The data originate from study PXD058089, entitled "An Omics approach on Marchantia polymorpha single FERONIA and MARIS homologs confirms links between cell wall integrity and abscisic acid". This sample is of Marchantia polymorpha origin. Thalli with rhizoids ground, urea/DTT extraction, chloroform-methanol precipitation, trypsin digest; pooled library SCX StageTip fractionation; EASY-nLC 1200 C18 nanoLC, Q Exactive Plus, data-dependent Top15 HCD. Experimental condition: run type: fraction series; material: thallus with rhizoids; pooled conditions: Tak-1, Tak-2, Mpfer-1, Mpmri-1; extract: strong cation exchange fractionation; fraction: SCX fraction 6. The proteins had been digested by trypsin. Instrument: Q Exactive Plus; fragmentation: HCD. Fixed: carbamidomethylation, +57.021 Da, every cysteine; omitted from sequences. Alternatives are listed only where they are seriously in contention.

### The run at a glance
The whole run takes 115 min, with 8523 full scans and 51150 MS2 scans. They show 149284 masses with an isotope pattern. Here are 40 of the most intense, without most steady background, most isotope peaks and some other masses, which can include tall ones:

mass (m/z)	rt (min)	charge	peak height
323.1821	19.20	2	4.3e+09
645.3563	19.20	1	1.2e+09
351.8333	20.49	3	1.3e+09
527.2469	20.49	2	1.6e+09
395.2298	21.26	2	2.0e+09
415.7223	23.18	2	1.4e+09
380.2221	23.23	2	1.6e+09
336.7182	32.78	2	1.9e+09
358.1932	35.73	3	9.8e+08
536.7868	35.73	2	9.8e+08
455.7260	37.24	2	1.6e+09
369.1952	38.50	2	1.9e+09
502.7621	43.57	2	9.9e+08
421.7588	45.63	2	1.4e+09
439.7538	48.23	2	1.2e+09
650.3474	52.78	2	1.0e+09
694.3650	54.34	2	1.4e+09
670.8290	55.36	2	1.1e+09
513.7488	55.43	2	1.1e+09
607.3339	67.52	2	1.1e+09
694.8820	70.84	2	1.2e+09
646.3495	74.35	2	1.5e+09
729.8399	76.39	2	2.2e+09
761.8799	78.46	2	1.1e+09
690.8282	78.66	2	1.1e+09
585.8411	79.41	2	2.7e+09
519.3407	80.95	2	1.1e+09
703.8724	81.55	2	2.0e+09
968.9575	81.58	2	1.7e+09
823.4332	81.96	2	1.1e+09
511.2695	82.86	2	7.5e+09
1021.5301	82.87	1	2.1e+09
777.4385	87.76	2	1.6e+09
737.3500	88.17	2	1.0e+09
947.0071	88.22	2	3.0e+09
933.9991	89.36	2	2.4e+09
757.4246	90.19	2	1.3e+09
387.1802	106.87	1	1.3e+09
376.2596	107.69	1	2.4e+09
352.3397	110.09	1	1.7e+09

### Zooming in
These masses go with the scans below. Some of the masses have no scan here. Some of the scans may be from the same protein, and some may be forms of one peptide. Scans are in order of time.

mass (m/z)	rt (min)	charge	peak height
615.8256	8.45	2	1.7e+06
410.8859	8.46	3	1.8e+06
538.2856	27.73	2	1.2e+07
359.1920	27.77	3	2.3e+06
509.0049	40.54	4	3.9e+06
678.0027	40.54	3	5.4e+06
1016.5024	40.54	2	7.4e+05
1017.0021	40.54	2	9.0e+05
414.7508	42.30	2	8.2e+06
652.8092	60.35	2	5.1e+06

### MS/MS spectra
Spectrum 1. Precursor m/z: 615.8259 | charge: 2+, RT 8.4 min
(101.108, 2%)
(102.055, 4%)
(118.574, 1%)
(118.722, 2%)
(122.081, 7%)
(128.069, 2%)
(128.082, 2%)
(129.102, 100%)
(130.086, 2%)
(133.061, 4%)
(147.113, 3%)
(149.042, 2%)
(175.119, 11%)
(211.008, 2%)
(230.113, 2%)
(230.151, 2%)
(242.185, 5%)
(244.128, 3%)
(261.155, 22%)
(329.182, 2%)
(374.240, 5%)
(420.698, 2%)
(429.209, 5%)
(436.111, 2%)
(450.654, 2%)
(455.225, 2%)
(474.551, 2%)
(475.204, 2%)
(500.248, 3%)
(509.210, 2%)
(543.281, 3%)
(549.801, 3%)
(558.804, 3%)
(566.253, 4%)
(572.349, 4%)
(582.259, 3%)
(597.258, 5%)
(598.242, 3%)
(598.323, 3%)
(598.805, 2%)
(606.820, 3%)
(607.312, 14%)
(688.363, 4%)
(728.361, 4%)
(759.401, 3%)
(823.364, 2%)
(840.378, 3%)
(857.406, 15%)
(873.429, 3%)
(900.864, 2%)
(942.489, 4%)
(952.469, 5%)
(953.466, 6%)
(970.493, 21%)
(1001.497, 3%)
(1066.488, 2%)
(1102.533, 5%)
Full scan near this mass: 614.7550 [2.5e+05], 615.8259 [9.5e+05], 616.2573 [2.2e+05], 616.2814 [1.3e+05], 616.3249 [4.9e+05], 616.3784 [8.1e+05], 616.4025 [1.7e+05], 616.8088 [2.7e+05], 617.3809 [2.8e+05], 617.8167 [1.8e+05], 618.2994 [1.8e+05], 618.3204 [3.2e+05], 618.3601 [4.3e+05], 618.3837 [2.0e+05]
Candidates, best first:
1. KTQNAANELKN: 0.99
Protein: Uncharacterized protein (AXG93_638s1150, A0A176W523)
Explained peaks: 261.155 y2+, 970.493 b9+, 857.406 b8+, 607.312 p-NH3++, 953.466 b9-NH3+, 374.240 y3+, 242.185 int(LK), 1102.533 y10+, 429.209 b8++, 952.469 b9-H2O+, 102.055 imm(E), 688.363 y6+, 133.061 y1+, 728.361 b7+, 549.801 b10++, 840.378 b8-NH3+, 873.429 y8+, 244.128 y2-NH3+, 759.401 y7+, 606.820 p-H2O++, 543.281 b5+, 1001.497 y9+, 230.151 b2+, 455.225 b4-NH3+, 230.113 int(TQ), 420.698 b8-NH3++, 101.108 a1+

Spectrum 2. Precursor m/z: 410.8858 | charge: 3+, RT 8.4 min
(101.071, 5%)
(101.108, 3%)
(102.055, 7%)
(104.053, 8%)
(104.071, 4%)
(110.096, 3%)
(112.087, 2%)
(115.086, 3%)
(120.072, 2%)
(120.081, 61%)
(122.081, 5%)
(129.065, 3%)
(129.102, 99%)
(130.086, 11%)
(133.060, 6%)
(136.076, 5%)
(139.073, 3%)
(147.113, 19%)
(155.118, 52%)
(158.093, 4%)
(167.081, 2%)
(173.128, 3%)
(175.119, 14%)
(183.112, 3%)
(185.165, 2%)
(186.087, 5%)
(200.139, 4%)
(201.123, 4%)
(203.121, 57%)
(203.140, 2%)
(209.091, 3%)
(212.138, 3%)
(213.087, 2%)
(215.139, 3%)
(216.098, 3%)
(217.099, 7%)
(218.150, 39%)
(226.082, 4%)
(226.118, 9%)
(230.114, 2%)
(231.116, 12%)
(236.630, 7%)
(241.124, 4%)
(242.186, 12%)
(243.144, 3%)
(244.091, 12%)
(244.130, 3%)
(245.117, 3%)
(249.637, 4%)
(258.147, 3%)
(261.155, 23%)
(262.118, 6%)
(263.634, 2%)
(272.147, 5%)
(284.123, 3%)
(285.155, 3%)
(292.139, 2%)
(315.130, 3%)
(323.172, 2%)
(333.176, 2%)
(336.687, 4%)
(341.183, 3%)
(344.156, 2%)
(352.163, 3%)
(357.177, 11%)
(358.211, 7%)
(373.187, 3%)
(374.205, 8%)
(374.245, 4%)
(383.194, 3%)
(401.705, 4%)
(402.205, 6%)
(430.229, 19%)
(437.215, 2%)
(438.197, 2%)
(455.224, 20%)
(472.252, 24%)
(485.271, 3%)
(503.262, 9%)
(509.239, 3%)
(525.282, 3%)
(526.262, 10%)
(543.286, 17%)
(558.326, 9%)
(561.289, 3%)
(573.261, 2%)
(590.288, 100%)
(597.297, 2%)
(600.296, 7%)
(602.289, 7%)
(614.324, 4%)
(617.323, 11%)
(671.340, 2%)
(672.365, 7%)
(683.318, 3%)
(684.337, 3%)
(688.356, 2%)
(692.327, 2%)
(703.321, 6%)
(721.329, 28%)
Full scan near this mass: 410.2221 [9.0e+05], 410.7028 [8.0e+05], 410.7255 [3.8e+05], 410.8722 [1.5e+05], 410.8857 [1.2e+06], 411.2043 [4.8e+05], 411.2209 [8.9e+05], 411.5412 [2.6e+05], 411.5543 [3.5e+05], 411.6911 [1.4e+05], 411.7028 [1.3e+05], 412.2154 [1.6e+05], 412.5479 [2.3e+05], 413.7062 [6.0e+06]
Same neutral mass as scan 1, at another charge and at about the same time. The peaks in common include that scan's b5+, y1+, y2+, y3+ and y6+.
Candidates, best first:
1. KTQNAANELKN: 0.99
Protein: Uncharacterized protein (AXG93_638s1150, A0A176W523)
Explained peaks: 472.252 b4+, 261.155 y2+, 455.224 b4-NH3+, 543.286 b5+, 617.323 y5+, 526.262 b5-NH3+, 236.630 b4++, 600.296 y5-NH3+, 102.055 imm(E), 358.211 b3+, 133.060 y1+, 101.071 imm(Q), 272.147 b5++, 614.324 b6+, 374.245 y3+, 243.144 y2-H2O+, 525.282 b5-H2O+, 101.108 a1+, 212.138 b2-H2O+, 244.130 y2-NH3+, 485.271 y4-H2O+, 341.183 b3-NH3+, 597.297 b6-NH3+, 263.634 b5-NH3++, 688.356 y6+, 671.340 y6-NH3+

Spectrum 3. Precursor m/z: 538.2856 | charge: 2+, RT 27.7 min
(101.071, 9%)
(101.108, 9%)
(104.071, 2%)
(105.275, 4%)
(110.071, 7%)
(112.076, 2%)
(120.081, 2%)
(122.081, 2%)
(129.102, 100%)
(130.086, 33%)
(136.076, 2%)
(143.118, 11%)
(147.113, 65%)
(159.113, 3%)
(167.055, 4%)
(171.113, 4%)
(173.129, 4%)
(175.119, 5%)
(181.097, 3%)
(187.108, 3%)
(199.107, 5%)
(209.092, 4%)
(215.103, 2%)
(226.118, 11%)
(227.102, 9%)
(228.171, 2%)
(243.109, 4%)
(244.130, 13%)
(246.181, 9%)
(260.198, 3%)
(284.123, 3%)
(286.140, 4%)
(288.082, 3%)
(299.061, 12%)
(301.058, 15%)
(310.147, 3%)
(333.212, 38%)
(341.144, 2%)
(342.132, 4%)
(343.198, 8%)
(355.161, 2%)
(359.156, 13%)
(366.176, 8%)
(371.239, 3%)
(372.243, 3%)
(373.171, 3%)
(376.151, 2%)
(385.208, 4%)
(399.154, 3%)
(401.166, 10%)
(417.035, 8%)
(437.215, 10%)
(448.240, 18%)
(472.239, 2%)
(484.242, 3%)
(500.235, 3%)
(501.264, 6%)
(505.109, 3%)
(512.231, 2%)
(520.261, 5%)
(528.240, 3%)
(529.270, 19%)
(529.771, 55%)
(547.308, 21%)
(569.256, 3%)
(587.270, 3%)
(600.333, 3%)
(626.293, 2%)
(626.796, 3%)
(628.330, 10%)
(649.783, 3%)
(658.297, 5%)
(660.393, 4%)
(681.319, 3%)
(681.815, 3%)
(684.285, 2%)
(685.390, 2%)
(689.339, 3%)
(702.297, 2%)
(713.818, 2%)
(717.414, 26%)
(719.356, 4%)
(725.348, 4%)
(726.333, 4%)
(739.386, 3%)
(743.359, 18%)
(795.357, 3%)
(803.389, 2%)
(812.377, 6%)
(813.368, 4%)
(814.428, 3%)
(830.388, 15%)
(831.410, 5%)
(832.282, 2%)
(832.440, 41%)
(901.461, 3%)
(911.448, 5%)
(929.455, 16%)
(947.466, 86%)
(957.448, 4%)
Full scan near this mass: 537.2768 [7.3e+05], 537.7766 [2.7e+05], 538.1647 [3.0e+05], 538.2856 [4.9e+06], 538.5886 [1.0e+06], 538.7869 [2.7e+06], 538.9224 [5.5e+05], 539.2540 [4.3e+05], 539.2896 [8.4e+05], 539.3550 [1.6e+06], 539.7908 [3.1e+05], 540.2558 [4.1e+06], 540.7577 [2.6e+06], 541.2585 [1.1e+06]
Candidates, best first:
1. KDDGIVDSVK: 0.99
Protein: Uncharacterized protein (AXG93_638s1150, A0A176W523)
Explained peaks: 129.102 y1-H2O+, 947.466 y9+, 147.113 y1+, 529.771 p-NH3++, 832.440 y8+, 333.212 y3+, 130.086 y1-NH3+, 717.414 y7+, 547.308 y5+, 448.240 y4+, 743.359 b7+, 929.455 b9+, 830.388 b8+, 359.156 b3+, 244.130 b2+, 226.118 b2-H2O+, 143.118 int(GI-CO), 628.330 b6+, 401.166 int(DDGI), 246.181 y2+, 227.102 b2-NH3+, 101.108 a1+, 812.377 b8-H2O+, 911.448 b9-H2O+, 813.368 b8-NH3+, 286.140 int(DGI), 342.132 b3-NH3+, 171.113 int(GI), 660.393 y6+, 726.333 b7-NH3+, 385.208 int(DGIV), 725.348 b7-H2O+, 901.461 a9+, 159.113 int(SV-CO), 288.082 int(DDG), 814.428 y8-H2O+, 600.333 a6+, 399.154 b4-NH3+, 187.108 int(SV), 341.144 b3-H2O+, 512.231 b5-NH3+, 228.171 y2-H2O+, 215.103 int(VD)

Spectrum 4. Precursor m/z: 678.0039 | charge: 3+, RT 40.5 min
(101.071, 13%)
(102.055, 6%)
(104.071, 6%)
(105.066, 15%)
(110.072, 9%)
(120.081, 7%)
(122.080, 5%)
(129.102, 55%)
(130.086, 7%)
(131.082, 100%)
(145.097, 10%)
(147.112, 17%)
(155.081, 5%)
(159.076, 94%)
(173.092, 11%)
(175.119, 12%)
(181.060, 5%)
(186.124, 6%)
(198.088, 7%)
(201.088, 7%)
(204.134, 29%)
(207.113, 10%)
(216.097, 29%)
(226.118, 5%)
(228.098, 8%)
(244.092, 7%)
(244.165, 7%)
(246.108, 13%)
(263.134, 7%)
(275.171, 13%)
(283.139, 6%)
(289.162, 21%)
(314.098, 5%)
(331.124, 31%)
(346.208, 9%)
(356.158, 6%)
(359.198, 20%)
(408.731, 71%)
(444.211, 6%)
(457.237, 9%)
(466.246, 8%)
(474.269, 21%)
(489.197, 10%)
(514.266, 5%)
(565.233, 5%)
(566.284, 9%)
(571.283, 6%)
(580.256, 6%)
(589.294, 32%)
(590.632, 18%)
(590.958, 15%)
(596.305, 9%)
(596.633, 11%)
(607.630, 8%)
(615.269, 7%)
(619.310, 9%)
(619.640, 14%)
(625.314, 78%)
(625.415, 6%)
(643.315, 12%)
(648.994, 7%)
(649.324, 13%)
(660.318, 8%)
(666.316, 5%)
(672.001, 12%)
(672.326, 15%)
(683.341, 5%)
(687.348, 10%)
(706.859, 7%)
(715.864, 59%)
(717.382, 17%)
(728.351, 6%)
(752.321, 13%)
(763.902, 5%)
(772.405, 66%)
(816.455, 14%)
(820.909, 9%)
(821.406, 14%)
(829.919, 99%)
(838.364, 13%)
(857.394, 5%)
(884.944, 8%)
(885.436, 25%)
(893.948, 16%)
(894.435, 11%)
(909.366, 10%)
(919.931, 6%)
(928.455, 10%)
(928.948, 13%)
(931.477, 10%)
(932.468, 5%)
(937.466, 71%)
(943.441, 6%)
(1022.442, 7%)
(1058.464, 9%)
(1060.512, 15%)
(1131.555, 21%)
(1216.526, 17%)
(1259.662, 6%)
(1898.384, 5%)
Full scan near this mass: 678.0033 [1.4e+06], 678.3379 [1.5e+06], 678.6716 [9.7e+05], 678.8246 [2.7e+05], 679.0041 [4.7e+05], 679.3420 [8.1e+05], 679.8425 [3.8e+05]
Candidates, best first:
1. SASQDLGNKAEDVKDQAAGK: 0.99
Protein: Uncharacterized protein (AXG93_638s1150, A0A176W523)
Explained peaks: 131.082 a2+, 829.919 y16++, 159.076 b2+, 625.314 y18+++, 408.731 y8++, 937.466 y18++, 772.405 y15++, 715.864 y14++, 129.102 y1-H2O+, 589.294 y6+, 331.124 int(SQD), 216.097 int(SQ), 204.134 y2+, 885.436 y17-NH3++, 1131.555 y11+, 474.269 y5+, 359.198 y7++, 147.112 y1+, 717.382 y7+, 893.948 y17++, 672.326 p-NH3+++, 816.455 y8+, 821.406 y16-NH3++, 649.324 y19+++ iso1, 101.071 imm(Q), 928.948 y18-NH3++, 246.108 b3+, 275.171 y3+, 672.001 p-H2O+++, 173.092 int(AE-CO), 931.477 y9+, 687.348 y13++, 928.455 y18-H2O++, 489.197 b5+, 457.237 y5-NH3+, 566.284 y11++, 346.208 y4+, 596.305 y17+++, 820.909 y16-H2O++, 466.246 y9++, 884.944 y17-H2O++, 228.098 b3-H2O+, 198.088 int(SQ-H2O), 244.092 int(QD), 648.994 y19+++, 130.086 y1-NH3+, 706.859 y14-H2O++, 201.088 int(AE), 571.283 y6-H2O+, 356.158 b4-H2O+, 1259.662 y12+, 102.055 imm(E), 186.124 y2-H2O+, 943.441 b19++, 444.211 int(SQDL)

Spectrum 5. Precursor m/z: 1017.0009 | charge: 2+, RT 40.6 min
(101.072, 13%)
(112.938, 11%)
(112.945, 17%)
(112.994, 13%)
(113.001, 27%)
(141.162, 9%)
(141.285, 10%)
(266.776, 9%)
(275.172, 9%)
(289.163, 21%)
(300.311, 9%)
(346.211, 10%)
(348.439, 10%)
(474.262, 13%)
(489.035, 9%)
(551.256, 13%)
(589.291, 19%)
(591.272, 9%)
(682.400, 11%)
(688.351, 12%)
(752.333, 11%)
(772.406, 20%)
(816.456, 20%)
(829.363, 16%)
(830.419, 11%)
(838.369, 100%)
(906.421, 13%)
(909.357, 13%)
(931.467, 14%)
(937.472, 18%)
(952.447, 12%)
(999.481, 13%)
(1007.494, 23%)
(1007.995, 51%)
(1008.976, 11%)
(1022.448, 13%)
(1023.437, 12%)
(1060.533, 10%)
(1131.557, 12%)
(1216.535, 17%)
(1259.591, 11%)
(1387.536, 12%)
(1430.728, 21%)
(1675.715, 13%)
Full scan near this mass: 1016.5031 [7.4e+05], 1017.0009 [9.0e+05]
Candidates, best first:
1. SASQDLGNKAEDVKDQAAGK picked at isotope +1: 0.99
Protein: Uncharacterized protein (AXG93_638s1150, A0A176W523)
Explained peaks: 1007.995 p-NH3++, 1007.494 p-H2O++, 1430.728 y14+, 772.406 y15++, 816.456 y8+, 589.291 y6+, 937.472 y18++, 1216.535 b12+, 931.467 y9+, 474.262 y5+, 551.256 b11++, 101.072 imm(Q), 906.421 b18-NH3++, 1131.557 y11+, 1060.533 y10+, 346.211 y4+, 275.172 y3+

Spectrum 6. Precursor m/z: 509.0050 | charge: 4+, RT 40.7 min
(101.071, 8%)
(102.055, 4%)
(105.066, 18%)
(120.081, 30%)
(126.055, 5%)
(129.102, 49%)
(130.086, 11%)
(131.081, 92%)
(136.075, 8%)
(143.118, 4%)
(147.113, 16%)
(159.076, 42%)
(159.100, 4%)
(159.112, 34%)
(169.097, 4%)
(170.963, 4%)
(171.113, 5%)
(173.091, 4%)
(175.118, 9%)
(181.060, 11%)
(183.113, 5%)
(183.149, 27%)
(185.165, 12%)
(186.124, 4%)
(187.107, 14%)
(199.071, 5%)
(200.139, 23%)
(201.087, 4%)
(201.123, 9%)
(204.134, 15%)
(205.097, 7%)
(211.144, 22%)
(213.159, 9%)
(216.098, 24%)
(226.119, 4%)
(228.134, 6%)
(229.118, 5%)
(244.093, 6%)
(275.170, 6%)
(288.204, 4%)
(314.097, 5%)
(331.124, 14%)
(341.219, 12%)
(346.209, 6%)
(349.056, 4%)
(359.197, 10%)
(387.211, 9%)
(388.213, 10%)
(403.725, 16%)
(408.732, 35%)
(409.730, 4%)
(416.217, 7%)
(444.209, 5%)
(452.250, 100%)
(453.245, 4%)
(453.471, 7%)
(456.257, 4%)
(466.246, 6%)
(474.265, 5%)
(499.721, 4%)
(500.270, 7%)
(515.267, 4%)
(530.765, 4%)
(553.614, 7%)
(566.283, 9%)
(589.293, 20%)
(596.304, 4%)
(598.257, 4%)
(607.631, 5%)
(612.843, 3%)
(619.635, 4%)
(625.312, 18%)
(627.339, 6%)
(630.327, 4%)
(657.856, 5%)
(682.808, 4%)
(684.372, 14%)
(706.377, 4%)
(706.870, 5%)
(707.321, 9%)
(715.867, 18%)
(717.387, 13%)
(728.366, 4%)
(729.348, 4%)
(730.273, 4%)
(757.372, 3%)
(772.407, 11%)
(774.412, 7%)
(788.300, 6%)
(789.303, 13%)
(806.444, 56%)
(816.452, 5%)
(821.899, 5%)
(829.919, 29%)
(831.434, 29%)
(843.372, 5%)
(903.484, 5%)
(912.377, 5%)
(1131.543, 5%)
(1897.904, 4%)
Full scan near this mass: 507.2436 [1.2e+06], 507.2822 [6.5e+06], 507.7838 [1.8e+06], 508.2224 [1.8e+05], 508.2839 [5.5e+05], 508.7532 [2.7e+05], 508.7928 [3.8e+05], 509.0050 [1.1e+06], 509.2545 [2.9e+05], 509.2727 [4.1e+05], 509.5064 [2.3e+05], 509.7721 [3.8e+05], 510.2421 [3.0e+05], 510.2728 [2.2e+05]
Candidates, best first:
1. SASQDLGNKAEDVKDQAAGK picked at isotope +1: 0.99
Protein: Uncharacterized protein (AXG93_638s1150, A0A176W523)
Explained peaks: 131.081 a2+, 129.102 y1-H2O+, 159.076 b2+, 408.732 y8++, 829.919 y16++, 589.293 y6+, 715.867 y14++, 625.312 y18+++, 147.113 y1+, 204.134 y2+, 331.124 int(SQD), 187.107 y2-NH3+, 717.387 y7+, 130.086 y1-NH3+, 772.407 y15++, 359.197 y7++, 566.283 y11++, 101.071 imm(Q), 553.614 y16+++, 275.170 y3+, 346.209 y4+, 466.246 y9++, 444.209 int(SQDL), 1131.543 y11+, 816.452 y8+, 474.265 y5+, 706.870 y14-H2O++, 102.055 imm(E), 186.124 y2-H2O+, 596.304 y17+++, 530.765 y10++, 630.327 y12++, 515.267 y15+++

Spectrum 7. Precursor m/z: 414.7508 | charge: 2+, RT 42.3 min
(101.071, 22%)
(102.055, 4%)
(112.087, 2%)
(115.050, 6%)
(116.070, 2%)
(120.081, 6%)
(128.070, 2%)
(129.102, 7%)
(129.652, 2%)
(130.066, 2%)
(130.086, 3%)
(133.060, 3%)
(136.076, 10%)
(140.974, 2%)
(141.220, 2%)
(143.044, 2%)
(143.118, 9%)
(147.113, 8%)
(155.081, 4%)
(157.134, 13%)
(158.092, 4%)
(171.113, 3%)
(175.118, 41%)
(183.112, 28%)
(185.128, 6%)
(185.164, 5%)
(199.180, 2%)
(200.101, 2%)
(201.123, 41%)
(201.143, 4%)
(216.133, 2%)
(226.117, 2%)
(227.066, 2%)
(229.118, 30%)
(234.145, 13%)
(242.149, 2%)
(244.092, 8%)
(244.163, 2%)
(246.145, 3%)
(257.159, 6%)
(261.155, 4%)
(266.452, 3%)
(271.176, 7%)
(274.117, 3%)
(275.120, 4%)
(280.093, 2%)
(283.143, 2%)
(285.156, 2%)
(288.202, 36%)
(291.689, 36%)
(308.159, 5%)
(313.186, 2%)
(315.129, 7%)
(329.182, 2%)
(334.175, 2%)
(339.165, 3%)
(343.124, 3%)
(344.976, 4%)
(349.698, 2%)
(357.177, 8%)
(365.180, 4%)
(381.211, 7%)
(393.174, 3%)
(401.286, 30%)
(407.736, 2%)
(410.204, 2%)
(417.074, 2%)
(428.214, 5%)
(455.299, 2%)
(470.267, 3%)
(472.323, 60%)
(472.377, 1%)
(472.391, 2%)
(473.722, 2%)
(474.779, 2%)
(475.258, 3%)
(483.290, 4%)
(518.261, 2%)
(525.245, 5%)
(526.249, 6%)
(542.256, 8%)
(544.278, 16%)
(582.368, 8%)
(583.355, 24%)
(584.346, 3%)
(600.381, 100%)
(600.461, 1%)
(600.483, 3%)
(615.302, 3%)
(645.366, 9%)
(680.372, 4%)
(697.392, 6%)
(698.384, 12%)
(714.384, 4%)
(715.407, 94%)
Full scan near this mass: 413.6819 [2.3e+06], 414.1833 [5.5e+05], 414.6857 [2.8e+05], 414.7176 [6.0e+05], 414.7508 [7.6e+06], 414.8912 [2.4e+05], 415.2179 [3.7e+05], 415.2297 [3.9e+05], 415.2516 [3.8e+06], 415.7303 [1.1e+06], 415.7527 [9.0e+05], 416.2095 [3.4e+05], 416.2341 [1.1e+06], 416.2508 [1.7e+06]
Candidates, best first:
1. LDQALLR: 0.65
2. LDQALIR: 0.35
Leucine and isoleucine cannot be told apart here.
Protein: AAA+ ATPase domain-containing protein (AXG93_1923s1250, A0A176VCD4)
Explained peaks for the first candidate: 600.381 y5+, 715.407 y6+, 472.323 y4+, 175.118 y1+, 201.123 a2+, 288.202 y2+, 401.286 y3+, 229.118 b2+, 583.355 y5-NH3+, 101.071 imm(Q), 157.134 int(AL-CO), 698.384 y6-NH3+, 357.177 b3+, 244.092 int(DQ), 271.176 y2-NH3+, 315.129 int(DQA), 697.392 y6-H2O+, 185.128 int(AL), 428.214 b4+, 158.092 y1-NH3+, 339.165 b3-H2O+, 200.101 int(QA), 112.087 imm(R-NH3), 313.186 int(QAL), 329.182 a3+, 455.299 y4-NH3+, 410.204 b4-H2O+, 349.698 y6-NH3++
Probably co-isolated: GGGLYFSK [z=2] - 115.050 b2+, 147.113 y1+, 234.145 y2+, 285.156 b4+, 381.211 y3+, 544.278 y4+, 714.384 y6+

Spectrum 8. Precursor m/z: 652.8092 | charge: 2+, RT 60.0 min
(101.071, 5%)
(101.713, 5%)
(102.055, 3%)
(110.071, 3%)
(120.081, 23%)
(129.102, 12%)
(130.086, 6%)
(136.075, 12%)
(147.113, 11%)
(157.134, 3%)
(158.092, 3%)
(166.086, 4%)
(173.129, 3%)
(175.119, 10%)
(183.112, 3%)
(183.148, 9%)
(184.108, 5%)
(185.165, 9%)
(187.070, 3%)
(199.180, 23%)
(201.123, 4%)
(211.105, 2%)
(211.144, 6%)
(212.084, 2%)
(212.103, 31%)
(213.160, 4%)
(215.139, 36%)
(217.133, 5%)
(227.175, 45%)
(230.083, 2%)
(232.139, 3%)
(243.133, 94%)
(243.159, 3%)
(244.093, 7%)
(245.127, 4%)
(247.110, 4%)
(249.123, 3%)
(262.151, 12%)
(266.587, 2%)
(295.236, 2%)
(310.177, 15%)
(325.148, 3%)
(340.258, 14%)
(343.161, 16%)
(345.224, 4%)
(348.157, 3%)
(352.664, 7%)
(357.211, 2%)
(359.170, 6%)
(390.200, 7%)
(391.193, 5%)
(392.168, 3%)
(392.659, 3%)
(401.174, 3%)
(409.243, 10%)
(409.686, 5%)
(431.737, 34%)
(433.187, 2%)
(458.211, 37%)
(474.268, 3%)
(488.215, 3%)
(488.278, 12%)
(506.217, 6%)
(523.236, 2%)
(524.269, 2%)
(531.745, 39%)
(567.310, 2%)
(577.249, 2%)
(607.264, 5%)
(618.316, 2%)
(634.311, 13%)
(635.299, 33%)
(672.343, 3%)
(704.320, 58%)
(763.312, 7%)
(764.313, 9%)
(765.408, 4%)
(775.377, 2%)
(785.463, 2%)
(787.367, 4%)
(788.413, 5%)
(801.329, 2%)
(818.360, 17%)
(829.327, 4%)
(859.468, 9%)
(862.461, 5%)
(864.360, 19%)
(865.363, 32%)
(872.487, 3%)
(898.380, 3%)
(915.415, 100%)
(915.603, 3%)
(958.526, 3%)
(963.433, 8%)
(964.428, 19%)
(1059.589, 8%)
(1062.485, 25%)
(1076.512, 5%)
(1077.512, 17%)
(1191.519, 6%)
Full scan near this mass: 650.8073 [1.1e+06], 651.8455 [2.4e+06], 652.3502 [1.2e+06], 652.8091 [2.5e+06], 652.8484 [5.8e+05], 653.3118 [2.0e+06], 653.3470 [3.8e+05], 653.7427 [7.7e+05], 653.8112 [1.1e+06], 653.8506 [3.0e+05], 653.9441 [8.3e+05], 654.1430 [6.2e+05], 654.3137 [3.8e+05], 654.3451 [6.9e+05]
Candidates, best first:
1. IEFPNPSEESR: 0.99
Protein: AAA+ ATPase domain-containing protein (AXG93_1923s1250, A0A176VCD4)
Explained peaks: 915.415 y8+, 243.133 b2+, 704.320 y6+, 531.745 y9++, 458.211 y8++, 215.139 a2+, 212.103 int(PN), 1062.485 y9+, 120.081 imm(F), 818.360 y7+, 262.151 y2+, 175.119 y1+, 390.200 b3+, 352.664 y6++, 1191.519 y10+, 359.170 int(FPN), 184.108 int(PN-CO), 391.193 y3+, 409.686 y7++, 607.264 y5+, 245.127 y2-NH3+, 102.055 imm(E), 158.092 y1-NH3+, 898.380 y8-NH3+, 488.215 int(EFPN), 401.174 y7-NH3++, 801.329 y7-NH3+, 523.236 y9-NH3++
Probably co-isolated: LLLVTEGANGCR [z=2] - 227.175 b2+, 340.258 b3+, 392.168 y3+, 577.249 y5+, 763.312 y7+, 864.360 y8+, 963.433 y9+, 1076.512 y10+

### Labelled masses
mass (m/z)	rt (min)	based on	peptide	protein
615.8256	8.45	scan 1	KTQNAANELKN	Uncharacterized protein (A0A176W523)
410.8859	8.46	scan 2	KTQNAANELKN	Uncharacterized protein (A0A176W523)
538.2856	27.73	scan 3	KDDGIVDSVK	Uncharacterized protein (A0A176W523)
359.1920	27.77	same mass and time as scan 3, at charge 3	KDDGIVDSVK	Uncharacterized protein (A0A176W523)
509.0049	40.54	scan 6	SASQDLGNKAEDVKDQAAGK picked at isotope +1	Uncharacterized protein (A0A176W523)
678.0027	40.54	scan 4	SASQDLGNKAEDVKDQAAGK	Uncharacterized protein (A0A176W523)
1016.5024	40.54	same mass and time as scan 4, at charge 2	SASQDLGNKAEDVKDQAAGK	Uncharacterized protein (A0A176W523)
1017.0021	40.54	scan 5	SASQDLGNKAEDVKDQAAGK picked at isotope +1	Uncharacterized protein (A0A176W523)
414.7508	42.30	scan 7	LDQALLR (I or L uncertain)	AAA+ ATPase domain-containing protein (A0A176VCD4)
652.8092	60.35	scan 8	IEFPNPSEESR	AAA+ ATPase domain-containing protein (A0A176VCD4)

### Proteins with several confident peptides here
- Scans 1, 2, 3, 4, 5 and 6: 3 peptides of Uncharacterized protein (AXG93_638s1150, A0A176W523). These scans cover residues 64-73, 125-144 and 224-234 of its 234 residues.
- Scans 7 and 8: 2 peptides of AAA+ ATPase domain-containing protein (AXG93_1923s1250, A0A176VCD4). These scans cover residues 434-440 and 448-458 of its 539 residues.